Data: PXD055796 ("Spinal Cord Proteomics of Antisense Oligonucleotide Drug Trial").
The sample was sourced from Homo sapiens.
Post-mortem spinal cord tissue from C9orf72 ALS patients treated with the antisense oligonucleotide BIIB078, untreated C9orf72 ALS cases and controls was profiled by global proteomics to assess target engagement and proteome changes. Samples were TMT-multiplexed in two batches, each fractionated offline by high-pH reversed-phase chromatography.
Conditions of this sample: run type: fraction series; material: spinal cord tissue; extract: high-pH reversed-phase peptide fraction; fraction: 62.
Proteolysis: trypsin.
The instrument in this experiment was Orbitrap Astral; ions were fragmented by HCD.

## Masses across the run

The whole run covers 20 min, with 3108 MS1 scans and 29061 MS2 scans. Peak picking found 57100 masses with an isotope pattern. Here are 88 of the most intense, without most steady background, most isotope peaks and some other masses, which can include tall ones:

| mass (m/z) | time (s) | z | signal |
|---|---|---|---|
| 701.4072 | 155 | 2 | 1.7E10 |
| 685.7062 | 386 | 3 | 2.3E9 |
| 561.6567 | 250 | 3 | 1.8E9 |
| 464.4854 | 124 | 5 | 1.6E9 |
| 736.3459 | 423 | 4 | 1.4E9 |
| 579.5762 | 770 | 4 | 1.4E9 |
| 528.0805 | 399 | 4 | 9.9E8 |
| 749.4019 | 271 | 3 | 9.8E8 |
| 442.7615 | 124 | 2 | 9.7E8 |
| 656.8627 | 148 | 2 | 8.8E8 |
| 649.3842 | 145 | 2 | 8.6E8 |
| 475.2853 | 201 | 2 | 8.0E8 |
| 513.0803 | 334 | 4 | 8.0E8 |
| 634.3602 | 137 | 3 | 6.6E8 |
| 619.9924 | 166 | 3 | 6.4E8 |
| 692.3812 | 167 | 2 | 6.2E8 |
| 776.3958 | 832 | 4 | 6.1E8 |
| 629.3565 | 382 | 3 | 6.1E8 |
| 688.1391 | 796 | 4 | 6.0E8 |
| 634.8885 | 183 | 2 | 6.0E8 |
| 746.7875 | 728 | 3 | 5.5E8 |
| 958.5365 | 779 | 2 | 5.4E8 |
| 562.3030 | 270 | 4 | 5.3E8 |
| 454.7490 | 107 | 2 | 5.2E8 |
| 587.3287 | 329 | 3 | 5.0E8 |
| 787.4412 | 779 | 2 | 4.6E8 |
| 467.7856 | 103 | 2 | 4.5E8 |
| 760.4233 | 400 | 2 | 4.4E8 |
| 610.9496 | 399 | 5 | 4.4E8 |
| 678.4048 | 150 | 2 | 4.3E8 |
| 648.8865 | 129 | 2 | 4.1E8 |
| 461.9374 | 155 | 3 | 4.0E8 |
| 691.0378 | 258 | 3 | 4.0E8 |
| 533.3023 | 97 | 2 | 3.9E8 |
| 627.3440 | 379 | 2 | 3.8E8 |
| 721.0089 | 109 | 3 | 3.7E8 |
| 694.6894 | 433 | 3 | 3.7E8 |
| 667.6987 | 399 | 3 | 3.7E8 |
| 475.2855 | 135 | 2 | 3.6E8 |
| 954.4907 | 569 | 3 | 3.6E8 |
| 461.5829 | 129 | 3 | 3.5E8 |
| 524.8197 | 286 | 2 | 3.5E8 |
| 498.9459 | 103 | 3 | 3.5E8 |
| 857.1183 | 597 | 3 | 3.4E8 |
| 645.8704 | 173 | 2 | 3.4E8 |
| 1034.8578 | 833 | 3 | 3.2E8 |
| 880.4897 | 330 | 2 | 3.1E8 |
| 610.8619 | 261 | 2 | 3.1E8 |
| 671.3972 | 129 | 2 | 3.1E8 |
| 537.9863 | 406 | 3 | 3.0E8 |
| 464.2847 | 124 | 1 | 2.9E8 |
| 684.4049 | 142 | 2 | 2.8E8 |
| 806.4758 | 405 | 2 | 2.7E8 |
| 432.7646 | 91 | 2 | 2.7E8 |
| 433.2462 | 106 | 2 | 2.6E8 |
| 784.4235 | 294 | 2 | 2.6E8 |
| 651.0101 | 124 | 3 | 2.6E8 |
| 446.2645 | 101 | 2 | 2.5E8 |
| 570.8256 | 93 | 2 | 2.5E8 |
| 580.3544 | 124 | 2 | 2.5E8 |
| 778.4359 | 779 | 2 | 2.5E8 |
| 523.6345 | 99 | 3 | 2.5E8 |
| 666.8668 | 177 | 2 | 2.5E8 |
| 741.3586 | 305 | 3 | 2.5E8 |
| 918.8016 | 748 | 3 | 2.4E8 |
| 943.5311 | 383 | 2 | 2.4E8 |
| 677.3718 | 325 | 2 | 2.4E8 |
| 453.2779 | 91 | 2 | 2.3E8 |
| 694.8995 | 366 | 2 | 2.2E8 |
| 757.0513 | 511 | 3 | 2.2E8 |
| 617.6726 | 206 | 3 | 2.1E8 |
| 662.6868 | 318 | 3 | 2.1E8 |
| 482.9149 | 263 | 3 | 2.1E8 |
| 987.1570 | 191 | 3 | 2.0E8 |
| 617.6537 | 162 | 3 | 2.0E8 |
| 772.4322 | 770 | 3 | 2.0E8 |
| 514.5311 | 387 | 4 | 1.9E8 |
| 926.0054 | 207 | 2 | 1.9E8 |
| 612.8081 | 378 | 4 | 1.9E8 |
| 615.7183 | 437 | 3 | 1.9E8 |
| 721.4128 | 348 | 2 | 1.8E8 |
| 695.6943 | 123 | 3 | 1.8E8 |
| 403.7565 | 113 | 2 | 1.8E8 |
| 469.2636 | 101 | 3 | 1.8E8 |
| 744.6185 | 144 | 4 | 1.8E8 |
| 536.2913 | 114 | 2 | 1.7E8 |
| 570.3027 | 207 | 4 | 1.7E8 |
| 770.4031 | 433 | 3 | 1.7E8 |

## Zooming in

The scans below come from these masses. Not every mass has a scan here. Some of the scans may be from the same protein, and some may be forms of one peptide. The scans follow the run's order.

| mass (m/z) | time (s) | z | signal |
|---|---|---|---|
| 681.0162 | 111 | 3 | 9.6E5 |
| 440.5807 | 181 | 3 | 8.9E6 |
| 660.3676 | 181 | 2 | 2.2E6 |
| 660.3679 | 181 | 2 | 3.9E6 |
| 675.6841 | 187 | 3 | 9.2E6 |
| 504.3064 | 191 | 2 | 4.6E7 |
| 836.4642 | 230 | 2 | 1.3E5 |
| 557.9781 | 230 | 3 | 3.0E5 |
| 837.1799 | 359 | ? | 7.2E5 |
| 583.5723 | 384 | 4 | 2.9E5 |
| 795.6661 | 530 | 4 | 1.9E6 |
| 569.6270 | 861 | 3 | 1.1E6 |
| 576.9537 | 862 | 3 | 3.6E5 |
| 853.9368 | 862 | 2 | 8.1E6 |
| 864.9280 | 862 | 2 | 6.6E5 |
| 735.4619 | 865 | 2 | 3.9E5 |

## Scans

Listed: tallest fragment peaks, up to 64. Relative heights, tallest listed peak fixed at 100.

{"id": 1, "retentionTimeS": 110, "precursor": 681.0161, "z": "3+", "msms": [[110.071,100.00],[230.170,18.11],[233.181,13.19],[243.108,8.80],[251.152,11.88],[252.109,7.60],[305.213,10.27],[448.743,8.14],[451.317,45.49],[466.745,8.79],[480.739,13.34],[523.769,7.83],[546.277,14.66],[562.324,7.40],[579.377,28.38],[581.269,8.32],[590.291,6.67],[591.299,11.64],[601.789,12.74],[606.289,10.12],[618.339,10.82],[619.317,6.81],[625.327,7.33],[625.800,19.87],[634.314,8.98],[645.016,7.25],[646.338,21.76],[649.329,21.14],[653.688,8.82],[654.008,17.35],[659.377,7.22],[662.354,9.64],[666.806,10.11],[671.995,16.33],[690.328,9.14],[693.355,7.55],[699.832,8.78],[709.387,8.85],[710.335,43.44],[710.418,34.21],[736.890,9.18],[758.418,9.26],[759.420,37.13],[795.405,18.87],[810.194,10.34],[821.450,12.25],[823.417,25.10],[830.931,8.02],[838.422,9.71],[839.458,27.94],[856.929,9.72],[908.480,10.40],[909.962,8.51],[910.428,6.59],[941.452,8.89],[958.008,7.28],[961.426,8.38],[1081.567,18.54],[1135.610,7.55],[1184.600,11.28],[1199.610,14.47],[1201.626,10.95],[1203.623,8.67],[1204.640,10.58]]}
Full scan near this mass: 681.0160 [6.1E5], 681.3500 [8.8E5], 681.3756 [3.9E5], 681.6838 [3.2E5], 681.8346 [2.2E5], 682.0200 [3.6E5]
Proposed peptides:
- [+304.2071]-M[+15.9949]EELHNQEMQK[+304.2071] (confidence 99%)
From: Splicing factor, proline- and glutamine-rich (SFPQ, P23246)
Peak identities:
110.071 → Imm-H
451.317 → y1
710.335 → b3
759.420 → b4-CH4SO
710.418 → y3
579.377 → y2
839.458 → y4
823.417 → b4
646.338 → b3-CH4SO
795.405 → y10^2+
1081.567 → y6
480.739 → b5^2+
601.789 → b7^2+
821.450 → y4-H2O
251.152 → int(LH)
305.213 → tag ion
243.108 → int(NQ)
252.109 → int(HN)

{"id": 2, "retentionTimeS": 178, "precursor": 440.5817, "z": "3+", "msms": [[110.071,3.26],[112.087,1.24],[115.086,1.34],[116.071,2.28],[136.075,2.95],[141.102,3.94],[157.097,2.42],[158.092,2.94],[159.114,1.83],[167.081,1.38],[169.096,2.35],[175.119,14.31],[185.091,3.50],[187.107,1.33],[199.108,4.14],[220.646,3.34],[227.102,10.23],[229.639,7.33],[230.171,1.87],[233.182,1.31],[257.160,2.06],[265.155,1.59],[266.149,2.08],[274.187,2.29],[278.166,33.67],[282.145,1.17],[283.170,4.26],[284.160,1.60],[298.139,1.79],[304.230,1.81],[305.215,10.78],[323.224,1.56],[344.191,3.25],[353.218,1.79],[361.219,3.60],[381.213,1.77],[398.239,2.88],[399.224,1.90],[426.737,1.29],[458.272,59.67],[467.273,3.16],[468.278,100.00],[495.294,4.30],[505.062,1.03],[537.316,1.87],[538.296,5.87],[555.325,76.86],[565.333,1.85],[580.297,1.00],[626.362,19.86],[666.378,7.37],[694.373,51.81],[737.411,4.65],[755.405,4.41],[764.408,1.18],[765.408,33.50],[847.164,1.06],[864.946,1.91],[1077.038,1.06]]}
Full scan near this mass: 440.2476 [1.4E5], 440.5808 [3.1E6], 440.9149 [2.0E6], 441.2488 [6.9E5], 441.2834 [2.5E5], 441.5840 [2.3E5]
Proposed peptides:
- [+304.2071]-YPEAPPSVR (confidence 99%)
From: Ubiquitin-conjugating enzyme E2 variant 2 (UBE2V2, Q15819)
Peak identities:
468.278 → b1
555.325 → y5
458.272 → y4
694.373 → b3
278.166 → y5^2+
765.408 → b4
626.362 → y6
175.119 → y1
305.215 → tag ion
227.102 → int(PE)
666.378 → a3
229.639 → y4^2+
538.296 → y5-NH3
737.411 → a4
755.405 → y7
199.108 → int(PE-CO)
141.102 → int(AP-CO)
361.219 → y3
185.091 → int(PS)
344.191 → y3-NH3
136.075 → Imm-Y
158.092 → y1-NH3
157.097 → int(PS-CO)
169.096 → int(AP)
274.187 → y2
266.149 → int(APP)
257.160 → y2-NH3
537.316 → y5-H2O
565.333 → b2
159.114 → int(SV-CO)
298.139 → int(PEA)
381.213 → int(PPSV)
284.160 → int(PSV)
167.081 → int(PS-H2O)
187.107 → int(SV)
112.087 → Imm-R-NH3
282.145 → int(PPS)

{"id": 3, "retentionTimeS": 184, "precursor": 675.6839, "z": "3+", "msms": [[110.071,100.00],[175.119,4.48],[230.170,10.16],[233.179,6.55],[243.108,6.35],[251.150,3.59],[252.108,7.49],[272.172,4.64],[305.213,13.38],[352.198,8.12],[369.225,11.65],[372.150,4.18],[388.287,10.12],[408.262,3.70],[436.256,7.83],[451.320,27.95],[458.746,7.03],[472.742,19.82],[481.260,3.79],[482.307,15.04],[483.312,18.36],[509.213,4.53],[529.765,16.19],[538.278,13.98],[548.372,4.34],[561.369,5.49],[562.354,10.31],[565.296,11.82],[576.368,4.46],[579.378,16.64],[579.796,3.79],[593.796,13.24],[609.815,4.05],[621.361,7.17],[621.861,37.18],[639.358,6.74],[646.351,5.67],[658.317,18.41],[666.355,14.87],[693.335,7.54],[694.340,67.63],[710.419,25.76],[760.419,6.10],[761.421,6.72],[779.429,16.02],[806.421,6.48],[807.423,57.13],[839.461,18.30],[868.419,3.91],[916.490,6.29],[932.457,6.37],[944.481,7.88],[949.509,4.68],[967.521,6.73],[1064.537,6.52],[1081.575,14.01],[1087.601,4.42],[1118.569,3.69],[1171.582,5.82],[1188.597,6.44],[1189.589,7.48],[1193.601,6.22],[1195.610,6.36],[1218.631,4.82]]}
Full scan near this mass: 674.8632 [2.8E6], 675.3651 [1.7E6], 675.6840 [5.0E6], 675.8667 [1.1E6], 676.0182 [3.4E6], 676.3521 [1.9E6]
Against scan 1, this peptide measures about 16.00 Da lighter. Recurring here: that scan's y1, y2, y3 and y4. Moved by the same mass, divided by the ion's charge: scan 1's b3 to 694.340, b4 to 807.423, b5^2+ to 472.742, b7^2+ to 593.796.
Proposed peptides:
- [+304.2071]-MEELHNQEMQK[+304.2071] (confidence 99%)
From: Splicing factor, proline- and glutamine-rich (SFPQ, P23246)
Peak identities:
110.071 → Imm-H
694.340 → b3
807.423 → b4
451.320 → y1
710.419 → y3
472.742 → b5^2+
658.317 → b8^2+
839.461 → y4
579.378 → y2
529.765 → b6^2+
779.429 → a4
666.355 → y8^2+
305.213 → tag ion
593.796 → b7^2+
565.296 → b2
562.354 → y2-NH3
944.481 → b5
436.256 → b1
252.108 → int(HN)
967.521 → y5
1064.537 → y6-NH3
243.108 → int(NQ)
916.490 → a5
561.369 → y2-H2O
1218.631 → y7
949.509 → y5-H2O
509.213 → int(HNQE)
372.150 → int(NQE)
609.815 → y7^2+
408.262 → a1
251.150 → int(LH)

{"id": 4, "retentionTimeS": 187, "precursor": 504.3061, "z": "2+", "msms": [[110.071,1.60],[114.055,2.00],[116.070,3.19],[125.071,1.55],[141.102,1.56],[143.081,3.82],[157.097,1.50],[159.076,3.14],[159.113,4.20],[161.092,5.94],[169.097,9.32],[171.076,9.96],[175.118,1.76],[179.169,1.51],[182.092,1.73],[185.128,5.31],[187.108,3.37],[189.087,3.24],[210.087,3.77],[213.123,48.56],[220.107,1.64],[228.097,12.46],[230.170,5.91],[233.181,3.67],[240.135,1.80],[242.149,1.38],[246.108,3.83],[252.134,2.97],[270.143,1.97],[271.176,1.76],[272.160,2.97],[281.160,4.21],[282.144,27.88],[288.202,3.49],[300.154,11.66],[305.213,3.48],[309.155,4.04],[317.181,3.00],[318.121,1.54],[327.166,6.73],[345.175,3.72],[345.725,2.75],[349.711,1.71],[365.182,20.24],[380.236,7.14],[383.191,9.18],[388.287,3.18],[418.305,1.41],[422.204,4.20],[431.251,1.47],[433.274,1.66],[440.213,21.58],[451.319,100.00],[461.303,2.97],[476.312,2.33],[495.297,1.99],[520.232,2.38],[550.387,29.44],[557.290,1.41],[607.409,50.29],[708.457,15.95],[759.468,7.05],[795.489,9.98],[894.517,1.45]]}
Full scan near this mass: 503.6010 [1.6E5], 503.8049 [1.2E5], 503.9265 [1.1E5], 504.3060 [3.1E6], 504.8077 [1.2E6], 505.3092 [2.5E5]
Proposed peptides:
- [+42.0106]-AVSTGVK[+304.2071] (confidence 99%)
From: Ubiquitin-conjugating enzyme E2 variant 2 (UBE2V2, Q15819)
Peak identities:
451.319 → y1
607.409 → y3
213.123 → b2
550.387 → y2
282.144 → b3-H2O
440.213 → b5-H2O
708.457 → y4
228.097 → int(STG-H2O)
300.154 → b3
795.489 → y5
171.076 → int(ST-H2O)
169.097 → int(VS-H2O)
383.191 → b4-H2O
161.092 → int(ST-CO)
185.128 → a2
159.113 → int(VS-CO)
246.108 → int(STG)
345.175 → int(VSTG)
305.213 → tag ion
187.108 → int(VS)
189.087 → int(ST)
159.076 → int(TG)
272.160 → a3
345.725 → y4-H2O^2+
114.055 → b1
495.297 → precursor-H2O^2+
157.097 → int(GV)
557.290 → b6

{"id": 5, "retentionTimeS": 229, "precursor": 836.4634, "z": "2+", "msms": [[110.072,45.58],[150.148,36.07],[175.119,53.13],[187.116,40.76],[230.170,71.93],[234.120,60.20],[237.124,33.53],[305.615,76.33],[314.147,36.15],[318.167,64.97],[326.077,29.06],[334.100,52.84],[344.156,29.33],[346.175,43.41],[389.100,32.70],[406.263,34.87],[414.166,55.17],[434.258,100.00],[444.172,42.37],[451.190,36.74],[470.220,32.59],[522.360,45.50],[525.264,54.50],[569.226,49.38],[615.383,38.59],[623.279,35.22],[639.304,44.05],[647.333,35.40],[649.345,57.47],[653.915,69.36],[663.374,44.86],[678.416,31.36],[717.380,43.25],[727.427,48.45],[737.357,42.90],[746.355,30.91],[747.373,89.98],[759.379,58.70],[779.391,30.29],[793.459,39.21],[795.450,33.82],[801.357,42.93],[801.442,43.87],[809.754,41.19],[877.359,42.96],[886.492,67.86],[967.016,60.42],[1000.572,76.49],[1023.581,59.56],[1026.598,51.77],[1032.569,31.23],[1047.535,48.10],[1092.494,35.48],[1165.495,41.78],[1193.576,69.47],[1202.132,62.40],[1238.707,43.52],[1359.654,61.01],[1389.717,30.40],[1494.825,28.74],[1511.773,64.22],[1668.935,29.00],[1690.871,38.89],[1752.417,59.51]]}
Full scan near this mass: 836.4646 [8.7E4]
Proposed peptides:
- [+304.2071]-EAGSPAQEFK[+304.2071] (confidence 90%)
From: Protein PRRC2B (PRRC2B, Q5JSZ5)
Peak identities:
434.258 → b1
1023.581 → y6
649.345 → b4
727.427 → y3
406.263 → a1

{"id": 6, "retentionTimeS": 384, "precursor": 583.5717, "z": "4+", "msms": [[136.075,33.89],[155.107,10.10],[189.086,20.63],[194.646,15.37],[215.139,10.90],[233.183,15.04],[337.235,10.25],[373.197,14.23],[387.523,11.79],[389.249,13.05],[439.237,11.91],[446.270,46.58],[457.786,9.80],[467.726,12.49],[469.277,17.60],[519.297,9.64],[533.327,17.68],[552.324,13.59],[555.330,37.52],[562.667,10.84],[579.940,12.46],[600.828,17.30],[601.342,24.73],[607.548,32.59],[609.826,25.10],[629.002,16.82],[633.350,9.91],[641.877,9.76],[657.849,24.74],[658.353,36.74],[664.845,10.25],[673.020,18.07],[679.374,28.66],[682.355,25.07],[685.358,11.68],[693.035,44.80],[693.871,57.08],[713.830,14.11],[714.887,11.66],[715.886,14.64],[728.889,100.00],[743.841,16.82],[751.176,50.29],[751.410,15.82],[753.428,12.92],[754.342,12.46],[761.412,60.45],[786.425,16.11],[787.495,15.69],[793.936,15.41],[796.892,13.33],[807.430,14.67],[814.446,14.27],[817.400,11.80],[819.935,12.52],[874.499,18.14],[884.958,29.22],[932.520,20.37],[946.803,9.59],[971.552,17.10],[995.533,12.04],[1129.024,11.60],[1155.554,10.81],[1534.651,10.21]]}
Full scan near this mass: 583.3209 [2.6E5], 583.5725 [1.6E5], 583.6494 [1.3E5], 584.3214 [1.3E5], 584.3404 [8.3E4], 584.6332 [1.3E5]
Proposed peptides:
- [+304.2071]-LVRPGEEDNAAISEVGTIR via the M+1 peak (confidence 90%)
From: Bone morphogenetic protein receptor type-2 (BMPR2, Q13873)
Peak identities:
728.889 → b11^2+
761.412 → y7
446.270 → y4
658.353 → b9^2+ isotope
884.958 → b14-NH3^2+
657.849 → b9^2+
874.499 → y8
600.828 → b8^2+
389.249 → y3
819.935 → b13-H2O^2+
337.235 → b3^2+

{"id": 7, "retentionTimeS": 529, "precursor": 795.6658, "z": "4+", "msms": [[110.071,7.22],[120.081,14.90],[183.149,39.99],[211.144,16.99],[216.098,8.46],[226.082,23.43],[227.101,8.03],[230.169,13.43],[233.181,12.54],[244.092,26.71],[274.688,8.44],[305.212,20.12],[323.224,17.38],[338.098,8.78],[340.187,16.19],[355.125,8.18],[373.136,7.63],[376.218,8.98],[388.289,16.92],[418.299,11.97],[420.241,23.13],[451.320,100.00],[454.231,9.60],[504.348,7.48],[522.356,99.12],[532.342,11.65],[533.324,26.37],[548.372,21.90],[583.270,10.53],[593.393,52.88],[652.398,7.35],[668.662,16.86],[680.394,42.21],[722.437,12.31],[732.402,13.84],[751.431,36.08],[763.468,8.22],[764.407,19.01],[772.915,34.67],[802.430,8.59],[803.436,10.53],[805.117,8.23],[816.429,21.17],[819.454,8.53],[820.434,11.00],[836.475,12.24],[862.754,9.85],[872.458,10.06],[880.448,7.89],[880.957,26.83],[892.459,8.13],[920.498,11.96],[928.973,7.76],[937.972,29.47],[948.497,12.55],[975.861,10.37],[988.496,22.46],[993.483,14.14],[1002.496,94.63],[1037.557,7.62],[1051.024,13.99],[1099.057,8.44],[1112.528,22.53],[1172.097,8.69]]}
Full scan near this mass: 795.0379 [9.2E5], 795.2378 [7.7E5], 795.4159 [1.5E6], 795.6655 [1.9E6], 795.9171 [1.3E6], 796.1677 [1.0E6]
Proposed peptides:
- [+304.2071]-DIFAMDDK[+304.2071]SENEPIENEAAK[+304.2071] via the M+1 peak (confidence 99%)
From: Succinate--CoA ligase [GDP-forming] subunit beta, mitochondrial (SUCLG2, Q96I99)
Peak identities:
451.320 → y1
522.356 → y2
1002.496 → b12^2+
593.393 → y3
680.394 → b3
183.149 → int(PI-CO)
751.431 → b4
772.915 → b8^2+
937.972 → b11^2+
880.957 → b10^2+
244.092 → int(EN)
533.324 → b2
226.082 → int(EN-H2O)
420.241 → b1
1112.528 → b7
816.429 → b9^2+
305.212 → tag ion
764.407 → b8-NH3^2+
211.144 → int(PI)
340.187 → int(EPI)
120.081 → Imm-F
993.483 → b12-H2O^2+
1051.024 → b13^2+
948.497 → y6-NH3
722.437 → y4
836.475 → y5
583.270 → int(PIENE)
454.231 → int(NEPI)
1172.097 → b15^2+
819.454 → y5-NH3
216.098 → int(EN-CO)
1099.057 → b14-NH3^2+
355.125 → int(ENE-H2O)
227.101 → int(EP)
928.973 → b11-H2O^2+
373.136 → int(ENE)
504.348 → y2-H2O
652.398 → a3

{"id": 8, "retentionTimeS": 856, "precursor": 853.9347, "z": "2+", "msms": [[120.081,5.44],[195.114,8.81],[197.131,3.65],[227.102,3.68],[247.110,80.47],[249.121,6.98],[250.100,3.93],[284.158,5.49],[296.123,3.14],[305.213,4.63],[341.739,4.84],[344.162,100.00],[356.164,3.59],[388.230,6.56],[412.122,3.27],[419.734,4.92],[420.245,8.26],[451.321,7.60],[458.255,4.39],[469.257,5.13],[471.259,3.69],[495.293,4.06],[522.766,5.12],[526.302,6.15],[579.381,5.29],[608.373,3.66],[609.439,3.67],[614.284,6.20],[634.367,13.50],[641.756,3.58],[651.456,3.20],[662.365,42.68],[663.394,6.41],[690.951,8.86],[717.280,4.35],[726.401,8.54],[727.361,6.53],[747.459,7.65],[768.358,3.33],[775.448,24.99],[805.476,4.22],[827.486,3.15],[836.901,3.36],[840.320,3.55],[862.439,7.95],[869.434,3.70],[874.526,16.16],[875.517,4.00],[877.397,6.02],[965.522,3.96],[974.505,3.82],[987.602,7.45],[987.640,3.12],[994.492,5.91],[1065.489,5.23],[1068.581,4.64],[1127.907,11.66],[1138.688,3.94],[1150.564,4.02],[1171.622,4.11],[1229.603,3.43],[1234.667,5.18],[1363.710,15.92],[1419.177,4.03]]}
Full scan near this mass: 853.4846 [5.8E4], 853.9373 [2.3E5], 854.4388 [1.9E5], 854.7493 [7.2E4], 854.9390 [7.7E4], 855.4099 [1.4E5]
Proposed peptides:
- [+304.2071]-DLEIVLC[+57.0215]SEPPM (confidence 99%)
From: Calretinin (CALB2, P22676)
Peak identities:
344.162 → y3
247.110 → y2
662.365 → b3
775.448 → b4
874.526 → b5
1363.710 → b9
634.367 → a3
195.114 → int(PP)
420.245 → b1
747.459 → a4
987.602 → b6
1234.667 → b8
305.213 → tag ion
227.102 → int(EP)

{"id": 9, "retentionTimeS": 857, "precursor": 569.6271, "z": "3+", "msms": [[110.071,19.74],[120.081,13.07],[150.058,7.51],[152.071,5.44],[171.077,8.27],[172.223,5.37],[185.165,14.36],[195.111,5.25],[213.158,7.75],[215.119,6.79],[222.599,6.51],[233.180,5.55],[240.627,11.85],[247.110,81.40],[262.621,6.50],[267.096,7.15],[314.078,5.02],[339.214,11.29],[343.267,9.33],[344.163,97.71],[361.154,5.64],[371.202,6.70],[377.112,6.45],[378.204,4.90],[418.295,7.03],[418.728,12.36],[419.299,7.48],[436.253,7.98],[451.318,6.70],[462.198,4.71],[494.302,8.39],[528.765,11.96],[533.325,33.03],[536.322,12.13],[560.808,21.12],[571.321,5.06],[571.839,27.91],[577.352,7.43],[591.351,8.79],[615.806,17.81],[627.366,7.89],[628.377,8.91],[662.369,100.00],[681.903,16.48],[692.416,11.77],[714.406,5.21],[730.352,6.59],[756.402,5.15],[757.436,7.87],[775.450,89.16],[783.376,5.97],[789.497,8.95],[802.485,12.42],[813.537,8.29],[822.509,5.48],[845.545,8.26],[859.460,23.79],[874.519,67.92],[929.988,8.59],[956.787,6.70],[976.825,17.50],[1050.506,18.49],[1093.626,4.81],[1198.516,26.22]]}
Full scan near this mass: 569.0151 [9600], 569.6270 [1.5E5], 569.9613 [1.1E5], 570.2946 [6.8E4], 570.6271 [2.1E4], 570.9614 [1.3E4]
Same neutral mass as scan 8, in a different charge state and at about the same time. The peaks in common include scan 8's b3, b4, b5, y2 and y3.
Proposed peptides:
- [+304.2071]-DLEIVLC[+57.0215]SEPPM (confidence 99%)
From: Calretinin (CALB2, P22676)
Peak identities:
662.369 → b3
344.163 → y3
775.450 → b4
247.110 → y2
874.519 → b5
533.325 → b2
185.165 → int(IV-CO)
757.436 → b4-H2O
213.158 → int(IV)
150.058 → y1
377.112 → int(C[+57.0215]SE)
361.154 → int(LC[+57.0215]S)
195.111 → int(PP)

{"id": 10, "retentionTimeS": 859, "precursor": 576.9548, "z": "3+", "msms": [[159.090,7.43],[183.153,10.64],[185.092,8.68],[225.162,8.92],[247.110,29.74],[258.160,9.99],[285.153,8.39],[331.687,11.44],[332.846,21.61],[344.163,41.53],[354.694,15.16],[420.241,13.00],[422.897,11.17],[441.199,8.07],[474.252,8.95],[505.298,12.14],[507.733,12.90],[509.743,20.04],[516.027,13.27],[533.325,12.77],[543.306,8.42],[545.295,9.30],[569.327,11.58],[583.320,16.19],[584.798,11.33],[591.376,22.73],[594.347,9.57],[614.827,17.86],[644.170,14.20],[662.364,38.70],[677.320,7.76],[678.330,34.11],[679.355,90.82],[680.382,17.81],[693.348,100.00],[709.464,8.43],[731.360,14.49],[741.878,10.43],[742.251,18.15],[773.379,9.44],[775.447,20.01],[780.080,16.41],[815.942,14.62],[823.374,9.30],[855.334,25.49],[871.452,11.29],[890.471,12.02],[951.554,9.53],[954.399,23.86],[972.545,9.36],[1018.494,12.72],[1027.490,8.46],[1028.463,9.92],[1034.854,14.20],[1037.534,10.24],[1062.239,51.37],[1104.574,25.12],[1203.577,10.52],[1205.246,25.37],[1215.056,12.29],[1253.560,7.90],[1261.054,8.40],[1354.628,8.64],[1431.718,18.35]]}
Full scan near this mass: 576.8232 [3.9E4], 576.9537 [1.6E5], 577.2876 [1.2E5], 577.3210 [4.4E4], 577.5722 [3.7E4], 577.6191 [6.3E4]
Compared with scan 9, the neutral mass is about 21.98 Da heavier. Recurring here: that scan's b2, b3, b4, y2 and y3.
Proposed peptides:
- [+304.2071]-DLEIVLC[+57.0215]SEPPM with a sodium ion in place of a proton (+21.982 Da); the site is not settled (confidence 90%)
From: Calretinin (CALB2, P22676)
Peak identities:
344.163 → y3
662.364 → b3
247.110 → y2
855.334 → y7
954.399 → y8
775.447 → b4
742.251 → y6
420.241 → b1
533.325 → b2

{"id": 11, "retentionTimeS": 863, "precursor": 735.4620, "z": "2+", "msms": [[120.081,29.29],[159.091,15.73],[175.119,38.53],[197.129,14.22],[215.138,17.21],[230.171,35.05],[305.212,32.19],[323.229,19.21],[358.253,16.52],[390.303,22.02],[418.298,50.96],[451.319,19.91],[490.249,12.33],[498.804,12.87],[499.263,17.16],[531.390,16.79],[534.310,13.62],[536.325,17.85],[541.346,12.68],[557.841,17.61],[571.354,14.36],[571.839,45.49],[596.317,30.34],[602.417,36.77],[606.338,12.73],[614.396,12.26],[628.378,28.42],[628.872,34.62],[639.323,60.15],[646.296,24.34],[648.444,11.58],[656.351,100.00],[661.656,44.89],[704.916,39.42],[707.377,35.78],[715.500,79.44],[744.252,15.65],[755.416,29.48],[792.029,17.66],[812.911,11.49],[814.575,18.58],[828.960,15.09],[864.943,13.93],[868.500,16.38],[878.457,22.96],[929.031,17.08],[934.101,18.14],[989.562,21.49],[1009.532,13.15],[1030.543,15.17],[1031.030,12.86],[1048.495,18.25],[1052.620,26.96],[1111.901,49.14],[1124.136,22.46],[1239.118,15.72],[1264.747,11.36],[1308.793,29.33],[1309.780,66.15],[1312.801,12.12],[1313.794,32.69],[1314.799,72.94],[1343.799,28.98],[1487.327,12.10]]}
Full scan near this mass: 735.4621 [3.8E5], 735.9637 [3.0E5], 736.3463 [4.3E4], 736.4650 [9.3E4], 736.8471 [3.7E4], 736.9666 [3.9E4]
Proposed peptides:
- [+304.2071]-ILALVPPWTR (confidence 99%)
From: Elongator complex protein 3 (ELP3, Q9H9T3)
Peak identities:
656.351 → y5
715.500 → b4
639.323 → y5-NH3
418.298 → b1
175.119 → y1
602.417 → b3
305.212 → tag ion
755.416 → y6
1052.620 → y9
390.303 → a1
814.575 → b5
868.500 → y7
159.091 → Imm-W

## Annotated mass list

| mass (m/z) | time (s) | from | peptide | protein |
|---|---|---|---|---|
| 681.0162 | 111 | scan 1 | [+304.2071]-M[+15.9949]EELHNQEMQK[+304.2071] | SFPQ |
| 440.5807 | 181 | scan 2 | [+304.2071]-YPEAPPSVR | UBE2V2 |
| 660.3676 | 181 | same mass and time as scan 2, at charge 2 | [+304.2071]-YPEAPPSVR | UBE2V2 |
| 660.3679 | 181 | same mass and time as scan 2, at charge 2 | [+304.2071]-YPEAPPSVR | UBE2V2 |
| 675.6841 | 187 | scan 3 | [+304.2071]-MEELHNQEMQK[+304.2071] | SFPQ |
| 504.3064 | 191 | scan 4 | [+42.0106]-AVSTGVK[+304.2071] | UBE2V2 |
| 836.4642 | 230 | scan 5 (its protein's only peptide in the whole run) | [+304.2071]-EAGSPAQEFK[+304.2071] | PRRC2B (rests on one peptide) |
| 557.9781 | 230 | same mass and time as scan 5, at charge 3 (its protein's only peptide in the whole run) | [+304.2071]-EAGSPAQEFK[+304.2071] | PRRC2B (rests on one peptide) |
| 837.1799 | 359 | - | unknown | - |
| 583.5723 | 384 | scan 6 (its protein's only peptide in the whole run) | [+304.2071]-LVRPGEEDNAAISEVGTIR via the M+1 peak | BMPR2 (rests on one peptide) |
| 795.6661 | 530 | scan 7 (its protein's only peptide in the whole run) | [+304.2071]-DIFAMDDK[+304.2071]SENEPIENEAAK[+304.2071] via the M+1 peak | SUCLG2 (rests on one peptide) |
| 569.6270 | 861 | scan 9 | [+304.2071]-DLEIVLC[+57.0215]SEPPM | CALB2 |
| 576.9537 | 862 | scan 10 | [+304.2071]-DLEIVLC[+57.0215]SEPPM with a sodium ion in place of a proton (+21.982 Da) (unlocalised) | CALB2 |
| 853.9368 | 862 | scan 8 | [+304.2071]-DLEIVLC[+57.0215]SEPPM | CALB2 |
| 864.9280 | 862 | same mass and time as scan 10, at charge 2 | [+304.2071]-DLEIVLC[+57.0215]SEPPM with a sodium ion in place of a proton (+21.982 Da) (unlocalised) | CALB2 |
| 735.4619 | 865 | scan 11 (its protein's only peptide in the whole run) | [+304.2071]-ILALVPPWTR | ELP3 (rests on one peptide) |

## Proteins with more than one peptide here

- Scans 2 and 4: 2 peptides of Ubiquitin-conjugating enzyme E2 variant 2 (UBE2V2, Q15819). These scans cover residues 2-8 and 73-81 of its 145 residues.